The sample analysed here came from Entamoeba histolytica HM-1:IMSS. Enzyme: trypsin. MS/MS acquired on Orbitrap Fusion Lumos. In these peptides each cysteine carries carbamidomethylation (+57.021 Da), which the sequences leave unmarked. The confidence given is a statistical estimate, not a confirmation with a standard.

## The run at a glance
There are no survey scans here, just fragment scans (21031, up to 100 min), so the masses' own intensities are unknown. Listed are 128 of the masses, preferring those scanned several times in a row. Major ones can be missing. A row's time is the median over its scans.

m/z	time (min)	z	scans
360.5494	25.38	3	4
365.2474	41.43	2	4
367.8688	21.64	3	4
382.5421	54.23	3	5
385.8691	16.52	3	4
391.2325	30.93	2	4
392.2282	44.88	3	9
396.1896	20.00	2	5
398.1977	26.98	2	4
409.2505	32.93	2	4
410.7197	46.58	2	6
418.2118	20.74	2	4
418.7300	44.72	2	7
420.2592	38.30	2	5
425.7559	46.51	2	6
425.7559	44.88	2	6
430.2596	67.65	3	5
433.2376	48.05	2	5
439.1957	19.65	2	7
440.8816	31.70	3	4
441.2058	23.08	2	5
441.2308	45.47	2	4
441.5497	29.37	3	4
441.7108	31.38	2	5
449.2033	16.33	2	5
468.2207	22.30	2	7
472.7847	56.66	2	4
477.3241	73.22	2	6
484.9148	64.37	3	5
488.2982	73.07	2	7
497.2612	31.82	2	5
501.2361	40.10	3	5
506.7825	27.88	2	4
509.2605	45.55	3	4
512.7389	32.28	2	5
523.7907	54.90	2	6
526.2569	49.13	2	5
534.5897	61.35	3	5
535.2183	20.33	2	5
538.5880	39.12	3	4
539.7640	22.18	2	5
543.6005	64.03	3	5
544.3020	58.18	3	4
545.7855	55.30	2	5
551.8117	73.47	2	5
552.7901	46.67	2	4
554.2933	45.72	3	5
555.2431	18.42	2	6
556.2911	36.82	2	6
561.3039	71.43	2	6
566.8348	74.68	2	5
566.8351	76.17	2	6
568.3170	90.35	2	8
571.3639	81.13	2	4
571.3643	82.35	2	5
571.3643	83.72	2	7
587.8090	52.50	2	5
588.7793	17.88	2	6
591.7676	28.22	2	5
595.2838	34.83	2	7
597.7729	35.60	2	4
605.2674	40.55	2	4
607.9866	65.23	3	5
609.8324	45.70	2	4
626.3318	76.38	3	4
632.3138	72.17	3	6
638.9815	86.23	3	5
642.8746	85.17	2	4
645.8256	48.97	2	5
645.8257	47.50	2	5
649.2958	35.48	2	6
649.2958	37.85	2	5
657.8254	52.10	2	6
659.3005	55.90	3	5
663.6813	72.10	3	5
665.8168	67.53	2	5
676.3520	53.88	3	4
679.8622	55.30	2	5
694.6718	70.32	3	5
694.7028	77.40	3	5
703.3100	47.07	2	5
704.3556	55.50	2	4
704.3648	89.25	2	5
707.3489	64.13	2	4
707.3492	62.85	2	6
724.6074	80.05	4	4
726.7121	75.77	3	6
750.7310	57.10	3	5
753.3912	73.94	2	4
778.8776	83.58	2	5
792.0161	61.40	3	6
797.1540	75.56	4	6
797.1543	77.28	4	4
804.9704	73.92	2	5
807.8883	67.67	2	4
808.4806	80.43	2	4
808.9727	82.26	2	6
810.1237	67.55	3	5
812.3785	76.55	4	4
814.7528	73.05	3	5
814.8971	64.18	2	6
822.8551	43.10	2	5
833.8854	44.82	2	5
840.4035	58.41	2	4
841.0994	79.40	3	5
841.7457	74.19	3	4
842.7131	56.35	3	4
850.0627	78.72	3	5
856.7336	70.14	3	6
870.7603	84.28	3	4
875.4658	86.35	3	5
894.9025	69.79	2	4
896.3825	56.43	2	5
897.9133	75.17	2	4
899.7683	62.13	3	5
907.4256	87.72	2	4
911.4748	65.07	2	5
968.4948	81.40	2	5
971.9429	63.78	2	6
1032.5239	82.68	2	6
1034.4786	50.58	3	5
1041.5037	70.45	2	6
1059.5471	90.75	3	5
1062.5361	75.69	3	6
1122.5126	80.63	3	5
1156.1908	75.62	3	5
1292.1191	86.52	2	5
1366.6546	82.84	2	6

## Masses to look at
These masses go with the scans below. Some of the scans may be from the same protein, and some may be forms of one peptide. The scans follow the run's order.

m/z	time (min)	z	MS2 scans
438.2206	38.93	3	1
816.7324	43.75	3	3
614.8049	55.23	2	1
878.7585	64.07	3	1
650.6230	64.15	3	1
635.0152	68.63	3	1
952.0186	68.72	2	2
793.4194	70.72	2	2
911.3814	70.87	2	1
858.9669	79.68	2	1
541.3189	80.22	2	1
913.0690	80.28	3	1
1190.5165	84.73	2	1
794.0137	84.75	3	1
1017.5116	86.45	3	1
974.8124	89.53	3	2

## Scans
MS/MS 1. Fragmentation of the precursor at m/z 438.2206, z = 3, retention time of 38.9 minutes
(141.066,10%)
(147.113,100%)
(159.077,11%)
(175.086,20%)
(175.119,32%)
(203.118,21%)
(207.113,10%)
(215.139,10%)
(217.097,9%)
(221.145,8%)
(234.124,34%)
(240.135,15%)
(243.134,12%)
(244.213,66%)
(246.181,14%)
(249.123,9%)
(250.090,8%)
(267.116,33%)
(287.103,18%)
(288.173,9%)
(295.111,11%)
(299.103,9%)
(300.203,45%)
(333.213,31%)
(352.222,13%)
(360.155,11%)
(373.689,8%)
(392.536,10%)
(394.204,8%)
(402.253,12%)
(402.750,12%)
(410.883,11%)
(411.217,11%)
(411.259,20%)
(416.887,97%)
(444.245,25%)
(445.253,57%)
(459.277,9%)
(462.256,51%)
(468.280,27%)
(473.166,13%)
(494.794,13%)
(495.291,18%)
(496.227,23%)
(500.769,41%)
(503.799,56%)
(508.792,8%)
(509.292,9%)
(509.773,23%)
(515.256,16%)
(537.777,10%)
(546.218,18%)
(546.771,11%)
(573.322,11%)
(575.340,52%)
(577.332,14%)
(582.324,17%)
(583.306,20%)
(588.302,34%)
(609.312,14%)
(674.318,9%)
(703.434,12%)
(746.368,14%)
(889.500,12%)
Interpreted peaks: 147.113 y1; 246.181 y2; 333.213 y3; 462.256 y4; 575.340 y5; 288.173 y5^2; 703.434 y6; 352.222 y6^2; 889.500 y8; 445.253 y8^2; 509.773 y9^2; 583.306 y10^2; 295.111 b2; 444.245 y4-H2O; 500.769 y9-H2O^2; 360.155 b3-CH4SO; 546.218 b5-CH4SO; 674.318 b6-CH4SO; 267.116 a2; 416.887 parent-CH4SO^3
Assignment: M(+15.99)FEGEKLESVK (0.99)
Protein: Protein transport protein Sec24, putative (EHI_048310, A0A8U0WPL7)

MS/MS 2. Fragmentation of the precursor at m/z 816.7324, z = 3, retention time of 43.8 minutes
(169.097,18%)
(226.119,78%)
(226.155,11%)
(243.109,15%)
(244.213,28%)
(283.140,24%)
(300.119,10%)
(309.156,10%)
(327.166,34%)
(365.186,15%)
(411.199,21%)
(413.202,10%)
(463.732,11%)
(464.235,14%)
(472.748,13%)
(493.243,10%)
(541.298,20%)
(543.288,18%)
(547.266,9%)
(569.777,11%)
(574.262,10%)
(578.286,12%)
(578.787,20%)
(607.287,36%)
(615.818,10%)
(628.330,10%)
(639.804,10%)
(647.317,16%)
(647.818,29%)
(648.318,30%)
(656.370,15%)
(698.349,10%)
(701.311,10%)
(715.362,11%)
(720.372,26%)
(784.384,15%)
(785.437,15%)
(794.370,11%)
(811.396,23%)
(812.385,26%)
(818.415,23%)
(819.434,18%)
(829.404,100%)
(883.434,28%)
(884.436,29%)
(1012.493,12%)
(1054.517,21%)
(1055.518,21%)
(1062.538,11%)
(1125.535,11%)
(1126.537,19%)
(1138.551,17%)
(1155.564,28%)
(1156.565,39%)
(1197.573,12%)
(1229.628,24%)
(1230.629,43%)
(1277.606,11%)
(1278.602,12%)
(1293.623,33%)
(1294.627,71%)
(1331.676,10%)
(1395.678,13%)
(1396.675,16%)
Interpreted peaks: 365.186 y3; 493.243 y4; 607.287 y5; 720.372 y6; 883.434 y7; 1125.535 y9; 1293.623 y11; 647.317 y11^2; 226.155 b2; 541.298 b5; 628.330 b6; 715.362 b7; 829.404 b8; 463.732 b9^2; 1054.517 b10; 1155.564 b11; 578.286 b11^2; 543.288 y5-CH4SO; 656.370 y6-CH4SO; 819.434 y7-CH4SO; 1229.628 y11-CH4SO; 811.396 b8-H2O; 812.385 b8-NH3; 569.777 b11-NH3^2; 283.140 int(PAN); 300.119 int(PSD); 309.156 int(PQT-H2O); 327.166 int(PQT); 411.199 int(PANQ); 413.202 int(PSDI); 574.262 int(PANQY); 884.436 y7 iso1; 1055.518 b10 iso1; 1156.565 b11 iso1
Assignment: KPSDISSNPQTPANQYINQM(+15.99)AK (0.99)
Protein: Protein transport protein Sec24, putative (EHI_048310, A0A8U0WPL7)

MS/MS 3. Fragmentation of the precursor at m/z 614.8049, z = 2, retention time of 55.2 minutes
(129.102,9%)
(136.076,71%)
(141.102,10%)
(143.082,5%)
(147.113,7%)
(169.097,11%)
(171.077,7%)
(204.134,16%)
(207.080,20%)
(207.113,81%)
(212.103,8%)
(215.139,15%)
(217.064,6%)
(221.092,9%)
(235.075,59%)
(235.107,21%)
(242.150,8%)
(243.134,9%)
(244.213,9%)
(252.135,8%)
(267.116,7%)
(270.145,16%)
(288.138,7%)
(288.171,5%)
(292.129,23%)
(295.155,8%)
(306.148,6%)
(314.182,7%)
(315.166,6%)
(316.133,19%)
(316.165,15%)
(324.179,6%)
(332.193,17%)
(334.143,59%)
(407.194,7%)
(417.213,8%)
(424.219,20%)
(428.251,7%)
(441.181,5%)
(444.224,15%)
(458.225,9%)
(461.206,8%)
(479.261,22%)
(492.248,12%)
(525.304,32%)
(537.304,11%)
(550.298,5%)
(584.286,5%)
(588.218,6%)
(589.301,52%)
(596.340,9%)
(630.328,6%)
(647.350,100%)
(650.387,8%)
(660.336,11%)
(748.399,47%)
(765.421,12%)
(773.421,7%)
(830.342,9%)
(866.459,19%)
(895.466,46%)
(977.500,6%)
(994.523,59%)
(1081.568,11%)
Interpreted peaks: 147.113 y1; 204.134 y2; 332.193 y3; 479.261 y4; 550.298 y5; 647.350 y6; 324.179 y6^2; 748.399 y7; 895.466 y8; 1081.568 y10; 235.075 b2; 334.143 b3; 129.102 y1-H2O; 314.182 y3-H2O; 315.166 y3-NH3; 630.328 y6-NH3; 977.500 y9-NH3; 171.077 b2-CH4SO; 217.064 b2-H2O; 270.145 b3-CH4SO; 316.133 b3-H2O; 417.213 b4-CH4SO; 207.080 a2; 306.148 a3; 141.102 int(PA-CO); 169.097 int(PA); 316.165 int(PAF); 444.224 int(PAFQ)
Assignment: M(+15.99)SVFTPAFQGK (0.99)
Protein: Protein transport protein Sec24, putative (EHI_048310, A0A8U0WPL7)
Likely also present: AYGATDIINYK, charge 2, m/z 614.82; its peaks: 235.107 b2; 292.129 b3; 424.219 y3; 537.304 y4; 650.387 y5; 866.459 y7; 994.523 y9

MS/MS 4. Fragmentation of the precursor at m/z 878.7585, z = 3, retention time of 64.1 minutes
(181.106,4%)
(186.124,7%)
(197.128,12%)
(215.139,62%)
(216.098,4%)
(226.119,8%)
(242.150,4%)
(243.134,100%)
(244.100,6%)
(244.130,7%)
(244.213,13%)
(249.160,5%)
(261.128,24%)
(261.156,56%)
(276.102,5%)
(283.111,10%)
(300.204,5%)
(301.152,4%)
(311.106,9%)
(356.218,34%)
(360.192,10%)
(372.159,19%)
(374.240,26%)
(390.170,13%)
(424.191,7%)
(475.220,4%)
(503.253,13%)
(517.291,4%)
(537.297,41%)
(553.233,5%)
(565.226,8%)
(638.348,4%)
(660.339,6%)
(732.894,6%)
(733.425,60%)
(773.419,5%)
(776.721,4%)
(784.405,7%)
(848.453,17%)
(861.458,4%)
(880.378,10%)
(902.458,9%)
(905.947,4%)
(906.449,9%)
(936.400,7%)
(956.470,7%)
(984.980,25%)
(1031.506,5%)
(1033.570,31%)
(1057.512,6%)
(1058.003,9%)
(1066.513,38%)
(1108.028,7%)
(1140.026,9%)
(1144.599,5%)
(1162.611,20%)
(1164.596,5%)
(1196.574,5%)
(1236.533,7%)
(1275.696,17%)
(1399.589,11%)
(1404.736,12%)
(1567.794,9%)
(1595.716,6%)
Interpreted peaks: 261.156 y2; 374.240 y3; 537.297 y4; 733.425 y6; 848.453 y7; 1033.570 y9; 517.291 y9^2; 1162.611 y10; 1275.696 y11; 638.348 y11^2; 1404.736 y12; 1567.794 y13; 784.405 y13^2; 905.947 y15^2; 956.470 y16^2; 984.980 y17^2; 1066.513 y18^2; 1140.026 y19^2; 1196.574 y20^2; 243.134 b2; 356.218 b3; 503.253 b4; 244.130 y2-NH3; 1144.599 y10-H2O; 1057.512 y18-H2O^2; 1058.003 y18-NH3^2; 1108.028 y19-CH4SO^2; 215.139 a2; 186.124 int(GK); 197.128 int(PV); 216.098 int(TN); 261.128 int(LM(+15.99)); 283.111 int(M(+15.99)Y-CO); 301.152 int(GKD); 311.106 int(M(+15.99)Y); 360.192 int(PVY); 372.159 int(ELM(+15.99)-H2O); 390.170 int(ELM(+15.99)); 424.191 int(LM(+15.99)Y); 475.220 int(DPVY); 553.233 int(ELM(+15.99)Y); 906.449 y15^2 iso1
Assignment: IELM(+15.99)YGTNEYELEGKDPVYINK (0.99)
Protein: Protein transport protein Sec24, putative (EHI_048310, A0A8U0WPL7)

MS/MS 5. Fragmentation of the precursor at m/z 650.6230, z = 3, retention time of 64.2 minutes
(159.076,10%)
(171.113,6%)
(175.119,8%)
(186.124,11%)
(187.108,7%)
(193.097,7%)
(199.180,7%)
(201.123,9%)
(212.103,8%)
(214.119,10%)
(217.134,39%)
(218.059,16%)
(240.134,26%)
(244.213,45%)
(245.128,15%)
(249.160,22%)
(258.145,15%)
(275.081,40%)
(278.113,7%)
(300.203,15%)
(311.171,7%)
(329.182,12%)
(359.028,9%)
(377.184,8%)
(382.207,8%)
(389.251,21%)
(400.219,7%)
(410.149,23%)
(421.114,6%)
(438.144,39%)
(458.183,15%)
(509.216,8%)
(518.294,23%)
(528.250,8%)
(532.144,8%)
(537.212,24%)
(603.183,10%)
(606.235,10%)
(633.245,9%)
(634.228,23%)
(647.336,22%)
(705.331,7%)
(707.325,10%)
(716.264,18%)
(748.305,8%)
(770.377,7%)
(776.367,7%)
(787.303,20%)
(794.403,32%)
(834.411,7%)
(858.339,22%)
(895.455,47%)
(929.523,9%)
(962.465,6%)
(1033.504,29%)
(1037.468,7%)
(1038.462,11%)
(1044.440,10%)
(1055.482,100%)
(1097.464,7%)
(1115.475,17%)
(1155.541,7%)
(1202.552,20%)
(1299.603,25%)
Interpreted peaks: 389.251 y4; 518.294 y5; 647.336 y6; 794.403 y7; 895.455 y8; 1055.482 y9; 528.250 y9^2; 1202.552 y10; 1299.603 y11; 707.325 y12^2; 218.059 b2; 275.081 b3; 438.144 b4; 537.212 b5; 748.305 b7; 1037.468 y9-H2O; 1038.462 y9-NH3; 633.245 b6-H2O; 634.228 b6-NH3; 410.149 a4; 509.216 a5; 186.124 int(GK); 212.103 int(NP); 214.119 int(VN); 217.134 int(PF-CO); 245.128 int(PF); 278.113 int(GGY); 311.171 int(VNP); 377.184 int(YVN)
Assignment: CGGYVNPFCTFEEGGKK (0.99)
Protein: Protein transport protein Sec24, putative (EHI_048310, A0A8U0WPL7)

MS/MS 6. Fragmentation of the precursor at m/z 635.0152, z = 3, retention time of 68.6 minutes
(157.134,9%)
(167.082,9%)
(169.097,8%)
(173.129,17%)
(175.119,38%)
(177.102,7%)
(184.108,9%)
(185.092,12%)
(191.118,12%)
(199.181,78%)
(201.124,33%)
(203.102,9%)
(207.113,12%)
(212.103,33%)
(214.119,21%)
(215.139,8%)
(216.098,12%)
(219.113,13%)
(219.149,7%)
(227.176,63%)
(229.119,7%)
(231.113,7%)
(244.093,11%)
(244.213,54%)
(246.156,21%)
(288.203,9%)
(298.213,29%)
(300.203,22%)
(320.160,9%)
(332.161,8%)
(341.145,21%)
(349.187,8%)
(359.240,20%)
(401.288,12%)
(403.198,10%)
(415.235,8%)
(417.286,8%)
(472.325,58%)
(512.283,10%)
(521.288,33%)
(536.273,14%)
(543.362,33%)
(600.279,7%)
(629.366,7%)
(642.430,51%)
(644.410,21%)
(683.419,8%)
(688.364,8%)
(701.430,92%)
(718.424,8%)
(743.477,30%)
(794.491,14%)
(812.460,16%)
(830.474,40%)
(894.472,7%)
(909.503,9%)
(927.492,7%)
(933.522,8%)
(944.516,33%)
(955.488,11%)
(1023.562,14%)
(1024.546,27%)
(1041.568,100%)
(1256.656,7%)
Interpreted peaks: 175.119 y1; 288.203 y2; 401.288 y3; 472.325 y4; 543.362 y5; 644.410 y6; 701.430 y7; 830.474 y8; 944.516 y9; 1041.568 y10; 521.288 y10^2; 1256.656 y12; 227.176 b2; 298.213 b3; 683.419 y7-H2O; 812.460 y8-H2O; 927.492 y9-NH3; 1023.562 y10-H2O; 1024.546 y10-NH3; 512.283 y10-H2O^2; 629.366 b6-H2O; 199.181 a2; 184.108 int(PN-CO); 185.092 int(TT-H2O); 191.118 int(AF-CO); 203.102 int(TT); 212.103 int(PN); 216.098 int(SQ); 219.113 int(AF); 244.093 int(NE); 320.160 int(AFT); 341.145 int(PNE)
Assignment: ILAFTTSQPNEGTAALIR (0.99)
Protein: Protein transport protein Sec24, putative (EHI_048310, A0A8U0WPL7)

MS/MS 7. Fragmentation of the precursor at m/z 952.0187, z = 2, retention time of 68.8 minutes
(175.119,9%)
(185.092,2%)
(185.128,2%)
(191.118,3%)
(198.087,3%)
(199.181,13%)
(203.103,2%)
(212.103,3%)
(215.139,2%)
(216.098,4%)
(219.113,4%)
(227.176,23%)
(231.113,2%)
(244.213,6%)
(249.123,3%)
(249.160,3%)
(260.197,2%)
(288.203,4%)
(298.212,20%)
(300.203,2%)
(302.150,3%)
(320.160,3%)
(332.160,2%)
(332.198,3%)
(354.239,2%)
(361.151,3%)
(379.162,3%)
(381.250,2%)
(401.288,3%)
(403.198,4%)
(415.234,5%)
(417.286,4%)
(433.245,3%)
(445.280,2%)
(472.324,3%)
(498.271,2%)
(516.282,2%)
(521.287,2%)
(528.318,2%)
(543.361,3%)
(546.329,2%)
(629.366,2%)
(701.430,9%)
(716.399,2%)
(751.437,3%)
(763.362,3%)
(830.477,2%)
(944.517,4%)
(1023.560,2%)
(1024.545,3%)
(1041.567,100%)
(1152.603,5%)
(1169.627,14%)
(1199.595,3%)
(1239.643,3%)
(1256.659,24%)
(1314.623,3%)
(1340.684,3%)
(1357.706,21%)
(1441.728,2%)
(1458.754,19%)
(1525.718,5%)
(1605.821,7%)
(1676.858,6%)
Same neutral mass as scan 6, in a different charge state and at about the same time. Shared peaks include scan 6's y4, y5, y7, y8, y9, y10, y10^2 and y12.
Interpreted peaks: 175.119 y1; 288.203 y2; 401.288 y3; 472.324 y4; 543.361 y5; 701.430 y7; 830.477 y8; 944.517 y9; 1041.567 y10; 521.287 y10^2; 1169.627 y11; 1256.659 y12; 1357.706 y13; 1458.754 y14; 1605.821 y15; 1676.858 y16; 227.176 b2; 298.212 b3; 445.280 b4; 546.329 b5; 1023.560 y10-H2O; 1024.545 y10-NH3; 1152.603 y11-NH3; 1239.643 y12-NH3; 1340.684 y13-NH3; 1441.728 y14-NH3; 528.318 b5-H2O; 629.366 b6-H2O; 716.399 b7-H2O; 199.181 a2; 417.286 a4; 185.092 int(TT-H2O); 185.128 int(LA); 191.118 int(AF-CO); 198.087 int(SQ-H2O); 203.103 int(TT); 212.103 int(PN); 216.098 int(SQ); 219.113 int(AF); 231.113 int(FT-H2O); 249.123 int(FT); 302.150 int(AFT-H2O); 320.160 int(AFT); 332.198 int(LAF); 433.245 int(LAFT)
Assignment: ILAFTTSQPNEGTAALIR (0.99)
Protein: Protein transport protein Sec24, putative (EHI_048310, A0A8U0WPL7)

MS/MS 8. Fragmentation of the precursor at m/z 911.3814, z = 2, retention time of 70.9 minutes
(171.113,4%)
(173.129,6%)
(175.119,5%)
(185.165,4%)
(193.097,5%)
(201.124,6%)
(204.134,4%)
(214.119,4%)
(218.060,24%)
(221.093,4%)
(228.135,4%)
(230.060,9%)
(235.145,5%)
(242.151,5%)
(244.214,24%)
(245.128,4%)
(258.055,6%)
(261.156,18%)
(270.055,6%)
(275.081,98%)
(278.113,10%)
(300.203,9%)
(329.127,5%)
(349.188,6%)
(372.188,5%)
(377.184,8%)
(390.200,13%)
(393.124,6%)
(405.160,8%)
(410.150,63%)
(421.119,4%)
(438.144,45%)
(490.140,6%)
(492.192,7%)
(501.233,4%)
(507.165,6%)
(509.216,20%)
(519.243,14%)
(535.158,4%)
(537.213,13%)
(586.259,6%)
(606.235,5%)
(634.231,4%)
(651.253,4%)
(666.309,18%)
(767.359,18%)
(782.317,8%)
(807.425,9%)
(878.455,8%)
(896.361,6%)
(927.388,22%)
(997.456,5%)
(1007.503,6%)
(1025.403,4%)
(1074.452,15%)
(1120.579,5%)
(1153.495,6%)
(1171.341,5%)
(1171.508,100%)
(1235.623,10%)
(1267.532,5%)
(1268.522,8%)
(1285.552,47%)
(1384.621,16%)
Relative to scan 5, the neutral mass is about 128.10 Da lighter. The peaks in common include that scan's b2, b3, b4 and b5. Moved by the same mass: scan 5's y4 to 261.156 (y3 here), y5 to 390.200 (y4 here), y6 to 519.243 (y5 here), y7 to 666.309 (y6 here), y8 to 767.359 (y7 here).
Interpreted peaks: 204.134 y2; 261.156 y3; 390.200 y4; 519.243 y5; 666.309 y6; 767.359 y7; 927.388 y8; 1074.452 y9; 1171.508 y10; 586.259 y10^2; 1285.552 y11; 1384.621 y12; 218.060 b2; 275.081 b3; 438.144 b4; 537.213 b5; 651.253 b6; 372.188 y4-H2O; 501.233 y5-H2O; 1153.495 y10-H2O; 1267.532 y11-H2O; 1268.522 y11-NH3; 634.231 b6-NH3; 410.150 a4; 509.216 a5; 193.097 int(GY-CO); 214.119 int(VN); 221.093 int(GY); 245.128 int(PF); 278.113 int(GGY); 377.184 int(YVN); 405.160 int(PFC); 782.317 int(PFCTFE)
Assignment: CGGYVNPFCTFEEGGK (0.99)
Protein: Protein transport protein Sec24, putative (EHI_048310, A0A8U0WPL7)

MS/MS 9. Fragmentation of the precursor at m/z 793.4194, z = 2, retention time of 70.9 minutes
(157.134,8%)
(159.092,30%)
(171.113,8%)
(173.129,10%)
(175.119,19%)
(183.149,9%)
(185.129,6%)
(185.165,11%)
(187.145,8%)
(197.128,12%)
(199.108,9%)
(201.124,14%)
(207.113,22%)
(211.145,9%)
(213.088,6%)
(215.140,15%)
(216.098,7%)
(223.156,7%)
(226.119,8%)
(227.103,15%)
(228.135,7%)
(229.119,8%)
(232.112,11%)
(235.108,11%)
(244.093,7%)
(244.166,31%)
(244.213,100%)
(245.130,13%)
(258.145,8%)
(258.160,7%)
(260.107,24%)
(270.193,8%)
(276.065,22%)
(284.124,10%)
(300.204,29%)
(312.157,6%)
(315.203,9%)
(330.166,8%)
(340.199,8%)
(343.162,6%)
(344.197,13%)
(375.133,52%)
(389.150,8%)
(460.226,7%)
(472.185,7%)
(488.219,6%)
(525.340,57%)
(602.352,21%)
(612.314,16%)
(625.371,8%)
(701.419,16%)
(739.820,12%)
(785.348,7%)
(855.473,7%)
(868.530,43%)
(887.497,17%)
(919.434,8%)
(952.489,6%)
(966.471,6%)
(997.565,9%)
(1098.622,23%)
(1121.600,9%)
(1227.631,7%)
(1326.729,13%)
Interpreted peaks: 244.166 y2; 315.203 y3; 525.340 y5; 868.530 y8; 997.565 y9; 1098.622 y10; 1326.729 y12; 260.107 b2; 375.133 b3; 488.219 b4; 232.112 a2; 460.226 a4; 312.157 int(DIT-H2O); 330.166 int(DIT); 344.197 int(PFV); 389.150 int(CDI); 625.371 int(PFVPLA)
Assignment: VCDITEPFVPLAPK (0.99)
Protein: Protein transport protein Sec24, putative (EHI_048310, A0A8U0WPL7)

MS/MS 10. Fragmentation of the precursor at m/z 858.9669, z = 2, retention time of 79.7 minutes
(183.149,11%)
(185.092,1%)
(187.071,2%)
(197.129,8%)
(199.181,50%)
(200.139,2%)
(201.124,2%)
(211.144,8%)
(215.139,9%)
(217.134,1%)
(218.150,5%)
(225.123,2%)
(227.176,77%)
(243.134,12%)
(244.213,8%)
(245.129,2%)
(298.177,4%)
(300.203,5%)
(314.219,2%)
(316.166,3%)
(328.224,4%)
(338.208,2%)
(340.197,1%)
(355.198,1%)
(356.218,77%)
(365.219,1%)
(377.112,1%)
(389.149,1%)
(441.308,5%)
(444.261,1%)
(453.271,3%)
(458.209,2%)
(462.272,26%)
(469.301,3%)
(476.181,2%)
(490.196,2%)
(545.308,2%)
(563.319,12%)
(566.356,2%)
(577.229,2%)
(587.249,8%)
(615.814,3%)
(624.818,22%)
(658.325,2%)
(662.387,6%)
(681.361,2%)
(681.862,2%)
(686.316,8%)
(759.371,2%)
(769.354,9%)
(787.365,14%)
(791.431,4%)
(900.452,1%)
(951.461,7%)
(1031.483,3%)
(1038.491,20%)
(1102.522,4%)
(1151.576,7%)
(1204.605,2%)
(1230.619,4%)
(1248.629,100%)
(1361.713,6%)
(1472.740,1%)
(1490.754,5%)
Interpreted peaks: 218.150 y2; 365.219 y3; 462.272 y4; 563.319 y5; 662.387 y6; 791.431 y7; 951.461 y8; 1038.491 y9; 1151.576 y10; 1248.629 y11; 624.818 y11^2; 1361.713 y12; 681.361 y12^2; 1490.754 y13; 227.176 b2; 356.218 b3; 469.301 b4; 566.356 b5; 200.139 y2-H2O; 201.124 y2-NH3; 444.261 y4-H2O; 545.308 y5-H2O; 1230.619 y11-H2O; 615.814 y11-H2O^2; 1472.740 y13-H2O; 338.208 b3-H2O; 199.181 a2; 328.224 a3; 441.308 a4; 183.149 int(IP-CO); 211.144 int(IP); 215.139 int(LE-CO); 217.134 int(PF-CO); 225.123 int(LE-H2O); 243.134 int(LE); 245.129 int(PF); 298.177 int(PLS); 316.166 int(PFA); 377.112 int(SCE); 389.149 int(CEV); 453.271 int(LEIP); 458.209 int(PLSC); 476.181 int(SCEV); 490.196 int(LSCE); 587.249 int(PLSCE); 686.316 int(PLSCEV); 681.862 y12^2 iso1
Assignment: LLEIPLSCEVTPFAK (0.99)
Protein: Protein transport protein Sec24, putative (EHI_048310, A0A8U0WPL7)

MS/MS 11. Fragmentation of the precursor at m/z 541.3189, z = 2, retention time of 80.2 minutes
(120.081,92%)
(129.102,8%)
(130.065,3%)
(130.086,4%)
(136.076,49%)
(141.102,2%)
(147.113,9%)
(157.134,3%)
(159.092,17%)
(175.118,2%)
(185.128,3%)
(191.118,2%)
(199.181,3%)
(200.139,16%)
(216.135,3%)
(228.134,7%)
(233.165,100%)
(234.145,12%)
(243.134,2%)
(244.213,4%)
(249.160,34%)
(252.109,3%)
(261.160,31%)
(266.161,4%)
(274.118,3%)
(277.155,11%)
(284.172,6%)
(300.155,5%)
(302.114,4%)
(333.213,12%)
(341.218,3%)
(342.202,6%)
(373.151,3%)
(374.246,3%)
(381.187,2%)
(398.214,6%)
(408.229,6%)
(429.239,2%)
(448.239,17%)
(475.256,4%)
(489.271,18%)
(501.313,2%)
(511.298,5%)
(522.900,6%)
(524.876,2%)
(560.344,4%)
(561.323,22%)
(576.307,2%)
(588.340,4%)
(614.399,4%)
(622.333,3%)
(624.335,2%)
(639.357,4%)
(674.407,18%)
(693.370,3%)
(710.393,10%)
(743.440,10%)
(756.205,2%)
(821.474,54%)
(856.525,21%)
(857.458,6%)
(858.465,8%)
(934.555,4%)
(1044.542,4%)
Interpreted peaks: 147.113 y1; 234.145 y2; 333.213 y3; 448.239 y4; 561.323 y5; 674.407 y6; 821.474 y7; 934.555 y8; 261.160 b2; 408.229 b3; 129.102 y1-H2O; 130.086 y1-NH3; 216.135 y2-H2O; 233.165 a2; 342.202 int(LID); 374.246 int(IFL); 489.271 int(FLID); 120.081 immonium F
Assignment: FIFLIDVSK (0.99)
Protein: Protein transport protein Sec24, putative (EHI_048310, A0A8U0WPL7)
Likely also present: IYIADWFAQLNHK, charge 3, m/z 540.29; its peaks: 277.155 b2; 284.172 y2; 398.214 y3; 511.298 y4; 639.357 y5; 710.393 y6; 857.458 y7

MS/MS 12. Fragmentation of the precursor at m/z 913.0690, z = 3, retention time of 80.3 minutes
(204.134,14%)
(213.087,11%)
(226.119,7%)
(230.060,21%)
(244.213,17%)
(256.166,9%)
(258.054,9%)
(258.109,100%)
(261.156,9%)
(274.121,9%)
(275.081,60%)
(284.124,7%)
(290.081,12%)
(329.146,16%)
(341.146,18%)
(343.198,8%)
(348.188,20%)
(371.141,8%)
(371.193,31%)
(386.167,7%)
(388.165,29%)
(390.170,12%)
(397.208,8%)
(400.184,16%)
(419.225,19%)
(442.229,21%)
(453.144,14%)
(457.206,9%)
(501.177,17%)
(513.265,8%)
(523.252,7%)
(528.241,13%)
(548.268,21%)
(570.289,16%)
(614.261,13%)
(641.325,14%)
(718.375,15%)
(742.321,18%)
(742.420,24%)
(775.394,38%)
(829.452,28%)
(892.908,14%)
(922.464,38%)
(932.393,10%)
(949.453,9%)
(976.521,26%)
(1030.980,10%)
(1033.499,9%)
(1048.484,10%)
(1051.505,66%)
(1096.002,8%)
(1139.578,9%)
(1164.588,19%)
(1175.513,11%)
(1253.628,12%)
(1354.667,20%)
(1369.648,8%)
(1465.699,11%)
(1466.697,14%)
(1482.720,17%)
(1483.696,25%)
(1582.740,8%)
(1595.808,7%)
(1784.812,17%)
Interpreted peaks: 204.134 y2; 742.420 y7; 829.452 y8; 976.521 y9; 1139.578 y10; 1253.628 y11; 1582.740 y14; 1784.812 y16; 892.908 y16^2; 949.453 y17^2; 1030.980 y18^2; 1175.513 y20^2; 275.081 b2; 388.165 b3; 258.054 b2-NH3; 371.141 b3-NH3; 453.144 int(CEY)
Assignment: CNLCEYLSDVDDNYFSPLRGDGK (0.99)
Protein: Protein transport protein Sec24, putative (EHI_048310, A0A8U0WPL7)

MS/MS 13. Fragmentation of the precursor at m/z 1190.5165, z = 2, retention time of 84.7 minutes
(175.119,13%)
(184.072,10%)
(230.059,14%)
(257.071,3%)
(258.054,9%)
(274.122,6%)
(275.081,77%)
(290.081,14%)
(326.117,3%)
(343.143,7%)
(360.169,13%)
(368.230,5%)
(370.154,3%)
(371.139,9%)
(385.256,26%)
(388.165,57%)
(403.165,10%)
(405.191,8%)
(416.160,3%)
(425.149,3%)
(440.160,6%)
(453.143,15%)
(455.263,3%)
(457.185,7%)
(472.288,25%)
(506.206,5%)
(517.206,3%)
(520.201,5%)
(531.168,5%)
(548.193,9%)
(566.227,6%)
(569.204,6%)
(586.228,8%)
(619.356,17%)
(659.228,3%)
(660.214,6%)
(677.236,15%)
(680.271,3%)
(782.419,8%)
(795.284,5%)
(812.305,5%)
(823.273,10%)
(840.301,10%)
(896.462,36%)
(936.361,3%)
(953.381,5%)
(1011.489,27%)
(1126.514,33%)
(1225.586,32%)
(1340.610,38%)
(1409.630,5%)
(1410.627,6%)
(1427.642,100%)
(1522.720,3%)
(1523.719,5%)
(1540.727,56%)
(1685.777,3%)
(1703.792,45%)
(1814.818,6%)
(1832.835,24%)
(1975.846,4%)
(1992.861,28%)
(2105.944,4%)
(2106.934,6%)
Relative to scan 12, the neutral mass is about 357.17 Da lighter. Shared peaks include that scan's b2 and b3. Moved by the same mass: that scan's y7 to 385.256 (y3 here), y8 to 472.288 (y4 here), y9 to 619.356 (y5 here), y10 to 782.419 (y6 here), y11 to 896.462 (y7 here).
Interpreted peaks: 175.119 y1; 385.256 y3; 472.288 y4; 619.356 y5; 782.419 y6; 896.462 y7; 1011.489 y8; 1126.514 y9; 1225.586 y10; 1340.610 y11; 1427.642 y12; 1540.727 y13; 1703.792 y14; 1832.835 y15; 1992.861 y16; 2105.944 y17; 275.081 b2; 388.165 b3; 548.193 b4; 677.236 b5; 840.301 b6; 953.381 b7; 368.230 y3-NH3; 455.263 y4-NH3; 1409.630 y12-H2O; 1410.627 y12-NH3; 1522.720 y13-H2O; 1685.777 y14-H2O; 1814.818 y15-H2O; 1975.846 y16-NH3; 257.071 b2-H2O; 258.054 b2-NH3; 370.154 b3-H2O; 371.139 b3-NH3; 531.168 b4-NH3; 659.228 b5-H2O; 660.214 b5-NH3; 823.273 b6-NH3; 936.361 b7-NH3; 360.169 a3; 520.201 a4; 812.305 a6; 274.122 int(LC); 290.081 int(CE); 403.165 int(LCE); 453.143 int(CEY); 517.206 int(NLCE); 566.227 int(LCEY); 2106.934 y17 iso1
Assignment: CNLCEYLSDVDDNYFSPLR (0.99)
Protein: Protein transport protein Sec24, putative (EHI_048310, A0A8U0WPL7)

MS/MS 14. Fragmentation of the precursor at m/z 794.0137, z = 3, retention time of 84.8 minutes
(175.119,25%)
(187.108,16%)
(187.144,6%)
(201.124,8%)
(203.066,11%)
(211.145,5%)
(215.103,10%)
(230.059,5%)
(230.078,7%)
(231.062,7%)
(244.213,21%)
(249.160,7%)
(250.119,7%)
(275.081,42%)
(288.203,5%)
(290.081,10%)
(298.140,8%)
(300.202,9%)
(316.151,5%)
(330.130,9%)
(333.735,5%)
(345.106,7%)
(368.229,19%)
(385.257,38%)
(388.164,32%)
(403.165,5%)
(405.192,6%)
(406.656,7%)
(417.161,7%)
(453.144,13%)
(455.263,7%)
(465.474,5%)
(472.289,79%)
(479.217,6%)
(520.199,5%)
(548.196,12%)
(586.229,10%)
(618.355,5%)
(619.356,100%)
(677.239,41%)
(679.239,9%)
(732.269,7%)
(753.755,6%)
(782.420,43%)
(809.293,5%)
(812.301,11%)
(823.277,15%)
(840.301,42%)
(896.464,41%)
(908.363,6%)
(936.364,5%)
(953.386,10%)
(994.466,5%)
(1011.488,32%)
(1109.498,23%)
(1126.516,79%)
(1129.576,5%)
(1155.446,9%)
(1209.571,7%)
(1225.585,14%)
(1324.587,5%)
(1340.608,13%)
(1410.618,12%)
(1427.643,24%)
The same neutral mass as scan 13, in a different charge state and at about the same time. Shared peaks include that scan's y5, y6, y7, y8, y9, y10, y11 and y12.
Interpreted peaks: 175.119 y1; 288.203 y2; 385.257 y3; 472.289 y4; 619.356 y5; 782.420 y6; 896.464 y7; 1011.488 y8; 1126.516 y9; 1225.585 y10; 1340.608 y11; 1427.643 y12; 275.081 b2; 388.164 b3; 548.196 b4; 677.239 b5; 840.301 b6; 953.386 b7; 1155.446 b9; 368.229 y3-NH3; 455.263 y4-NH3; 994.466 y8-NH3; 1109.498 y9-NH3; 1410.618 y12-NH3; 823.277 b6-NH3; 936.364 b7-NH3; 520.199 a4; 812.301 a6; 187.108 int(DV-CO); 201.124 int(LS); 203.066 int(SD); 211.145 int(PL); 215.103 int(DV); 230.078 int(DN); 231.062 int(DD); 290.081 int(CE); 298.140 int(LSD-H2O); 316.151 int(LSD); 330.130 int(DVD); 345.106 int(DDN); 403.165 int(LCE); 417.161 int(SDVD); 453.144 int(CEY); 479.217 int(YLSD)
Assignment: CNLCEYLSDVDDNYFSPLR (0.99)
Protein: Protein transport protein Sec24, putative (EHI_048310, A0A8U0WPL7)

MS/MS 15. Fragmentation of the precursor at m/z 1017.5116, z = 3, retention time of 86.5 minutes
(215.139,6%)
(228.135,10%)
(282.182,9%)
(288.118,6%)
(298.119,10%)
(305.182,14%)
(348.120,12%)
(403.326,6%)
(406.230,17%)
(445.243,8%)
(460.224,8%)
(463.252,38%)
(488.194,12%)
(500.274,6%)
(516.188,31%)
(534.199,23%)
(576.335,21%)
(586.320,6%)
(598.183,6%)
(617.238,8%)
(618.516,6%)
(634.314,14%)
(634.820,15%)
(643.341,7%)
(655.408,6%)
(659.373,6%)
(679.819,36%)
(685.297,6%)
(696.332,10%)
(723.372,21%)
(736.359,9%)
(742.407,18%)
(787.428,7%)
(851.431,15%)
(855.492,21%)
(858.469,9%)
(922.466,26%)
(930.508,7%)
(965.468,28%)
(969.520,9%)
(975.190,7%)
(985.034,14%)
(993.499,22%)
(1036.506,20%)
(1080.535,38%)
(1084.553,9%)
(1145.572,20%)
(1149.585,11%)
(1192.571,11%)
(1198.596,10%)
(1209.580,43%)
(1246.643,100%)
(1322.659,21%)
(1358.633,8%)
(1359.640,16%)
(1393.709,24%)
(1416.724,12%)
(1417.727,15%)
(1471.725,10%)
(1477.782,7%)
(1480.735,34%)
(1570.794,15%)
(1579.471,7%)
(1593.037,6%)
Interpreted peaks: 305.182 y3; 406.230 y4; 463.252 y5; 576.335 y6; 723.372 y7; 851.431 y8; 922.466 y9; 993.499 y10; 1080.535 y11; 1209.580 y12; 1322.659 y13; 1393.709 y14; 1480.735 y15; 586.320 b5; 643.341 b6; 742.407 b7; 855.492 b8; 1084.553 b10; 1198.596 b11; 1358.633 b12; 679.819 b12^2; 1471.725 b13; 736.359 b13^2; 1570.794 b14; 445.243 y5-H2O; 659.373 y7-CH4SO; 787.428 y8-CH4SO; 858.469 y9-CH4SO; 1145.572 y12-CH4SO; 1416.724 y15-CH4SO; 215.139 int(IT); 228.135 int(NI); 288.118 int(TEG); 460.224 int(CLVS); 1417.727 y15-CH4SO iso1
Assignment: KNITEGVINDNCLVSAIESAAQM(+15.99)IGTTGK (0.99)
Protein: Protein transport protein Sec24, putative (EHI_048310, A0A8U0WPL7)

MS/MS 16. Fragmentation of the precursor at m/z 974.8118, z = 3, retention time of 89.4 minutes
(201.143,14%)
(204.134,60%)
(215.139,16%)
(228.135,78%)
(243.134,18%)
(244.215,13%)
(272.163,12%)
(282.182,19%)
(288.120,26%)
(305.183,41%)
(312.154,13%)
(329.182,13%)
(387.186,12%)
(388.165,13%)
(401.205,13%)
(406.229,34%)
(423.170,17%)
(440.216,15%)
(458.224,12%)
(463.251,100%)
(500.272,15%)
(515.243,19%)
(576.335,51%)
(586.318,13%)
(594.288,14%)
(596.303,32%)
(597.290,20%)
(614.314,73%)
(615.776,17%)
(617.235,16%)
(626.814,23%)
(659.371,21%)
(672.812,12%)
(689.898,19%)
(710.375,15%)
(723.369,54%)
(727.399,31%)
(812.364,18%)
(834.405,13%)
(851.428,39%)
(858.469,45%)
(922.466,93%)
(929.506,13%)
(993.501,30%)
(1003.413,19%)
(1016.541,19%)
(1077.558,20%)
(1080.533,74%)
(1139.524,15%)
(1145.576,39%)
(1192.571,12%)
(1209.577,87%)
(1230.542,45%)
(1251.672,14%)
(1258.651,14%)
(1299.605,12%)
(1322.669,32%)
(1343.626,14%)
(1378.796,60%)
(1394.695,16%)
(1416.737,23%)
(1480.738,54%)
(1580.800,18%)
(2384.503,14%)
Against scan 15, this peptide measures about 128.10 Da lighter. Recurring here: scan 15's y7, y8, y9, y10, y11, y12, y13 and y15. Moved by the same mass: that scan's b5 to 458.224 (b4 here), b6 to 515.243 (b5 here), b7 to 614.314 (b6 here), b8 to 727.399 (b7 here), b12 to 1230.542 (b11 here).
Interpreted peaks: 204.134 y2; 305.183 y3; 406.229 y4; 463.251 y5; 576.335 y6; 723.369 y7; 851.428 y8; 922.466 y9; 993.501 y10; 1080.533 y11; 1209.577 y12; 1322.669 y13; 1480.738 y15; 228.135 b2; 329.182 b3; 458.224 b4; 515.243 b5; 614.314 b6; 727.399 b7; 1230.542 b11; 1343.626 b12; 659.371 y7-CH4SO; 834.405 y8-NH3; 858.469 y9-CH4SO; 929.506 y10-CH4SO; 1016.541 y11-CH4SO; 1145.576 y12-CH4SO; 1416.737 y15-CH4SO; 312.154 b3-NH3; 440.216 b4-H2O; 596.303 b6-H2O; 597.290 b6-NH3; 710.375 b7-NH3; 586.318 a6; 215.139 int(IT); 243.134 int(IE); 272.163 int(SAI); 288.120 int(TEG); 387.186 int(TEGV); 388.165 int(NCL); 401.205 int(ITEG)
Assignment: NITEGVINDNCLVSAIESAAQM(+15.99)IGTTGK (0.99)
Protein: Protein transport protein Sec24, putative (EHI_048310, A0A8U0WPL7)

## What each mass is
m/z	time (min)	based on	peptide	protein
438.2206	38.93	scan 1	M(+15.99)FEGEKLESVK	Protein transport protein Sec24, putative (A0A8U0WPL7)
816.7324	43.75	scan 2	KPSDISSNPQTPANQYINQM(+15.99)AK	Protein transport protein Sec24, putative (A0A8U0WPL7)
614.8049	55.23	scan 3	M(+15.99)SVFTPAFQGK	Protein transport protein Sec24, putative (A0A8U0WPL7)
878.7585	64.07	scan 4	IELM(+15.99)YGTNEYELEGKDPVYINK	Protein transport protein Sec24, putative (A0A8U0WPL7)
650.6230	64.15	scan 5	CGGYVNPFCTFEEGGKK	Protein transport protein Sec24, putative (A0A8U0WPL7)
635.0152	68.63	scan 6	ILAFTTSQPNEGTAALIR	Protein transport protein Sec24, putative (A0A8U0WPL7)
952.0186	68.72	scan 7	ILAFTTSQPNEGTAALIR	Protein transport protein Sec24, putative (A0A8U0WPL7)
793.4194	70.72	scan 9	VCDITEPFVPLAPK	Protein transport protein Sec24, putative (A0A8U0WPL7)
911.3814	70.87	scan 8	CGGYVNPFCTFEEGGK	Protein transport protein Sec24, putative (A0A8U0WPL7)
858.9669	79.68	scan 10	LLEIPLSCEVTPFAK	Protein transport protein Sec24, putative (A0A8U0WPL7)
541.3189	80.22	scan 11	FIFLIDVSK	Protein transport protein Sec24, putative (A0A8U0WPL7)
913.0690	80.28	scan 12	CNLCEYLSDVDDNYFSPLRGDGK	Protein transport protein Sec24, putative (A0A8U0WPL7)
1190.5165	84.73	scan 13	CNLCEYLSDVDDNYFSPLR	Protein transport protein Sec24, putative (A0A8U0WPL7)
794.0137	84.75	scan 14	CNLCEYLSDVDDNYFSPLR	Protein transport protein Sec24, putative (A0A8U0WPL7)
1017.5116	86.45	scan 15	KNITEGVINDNCLVSAIESAAQM(+15.99)IGTTGK	Protein transport protein Sec24, putative (A0A8U0WPL7)
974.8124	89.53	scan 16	NITEGVINDNCLVSAIESAAQM(+15.99)IGTTGK	Protein transport protein Sec24, putative (A0A8U0WPL7)

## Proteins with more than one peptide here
- Scans 1, 2, 3, 4, 5, 6, 7, 8, 9, 10, 11, 12, 13, 14, 15 and 16: 14 peptides of Protein transport protein Sec24, putative (EHI_048310, A0A8U0WPL7). These scans cover residues 154-164, 168-193, 205-221, 224-246, 254-275, 283-291, 344-357 and 379-447 of its 876 residues.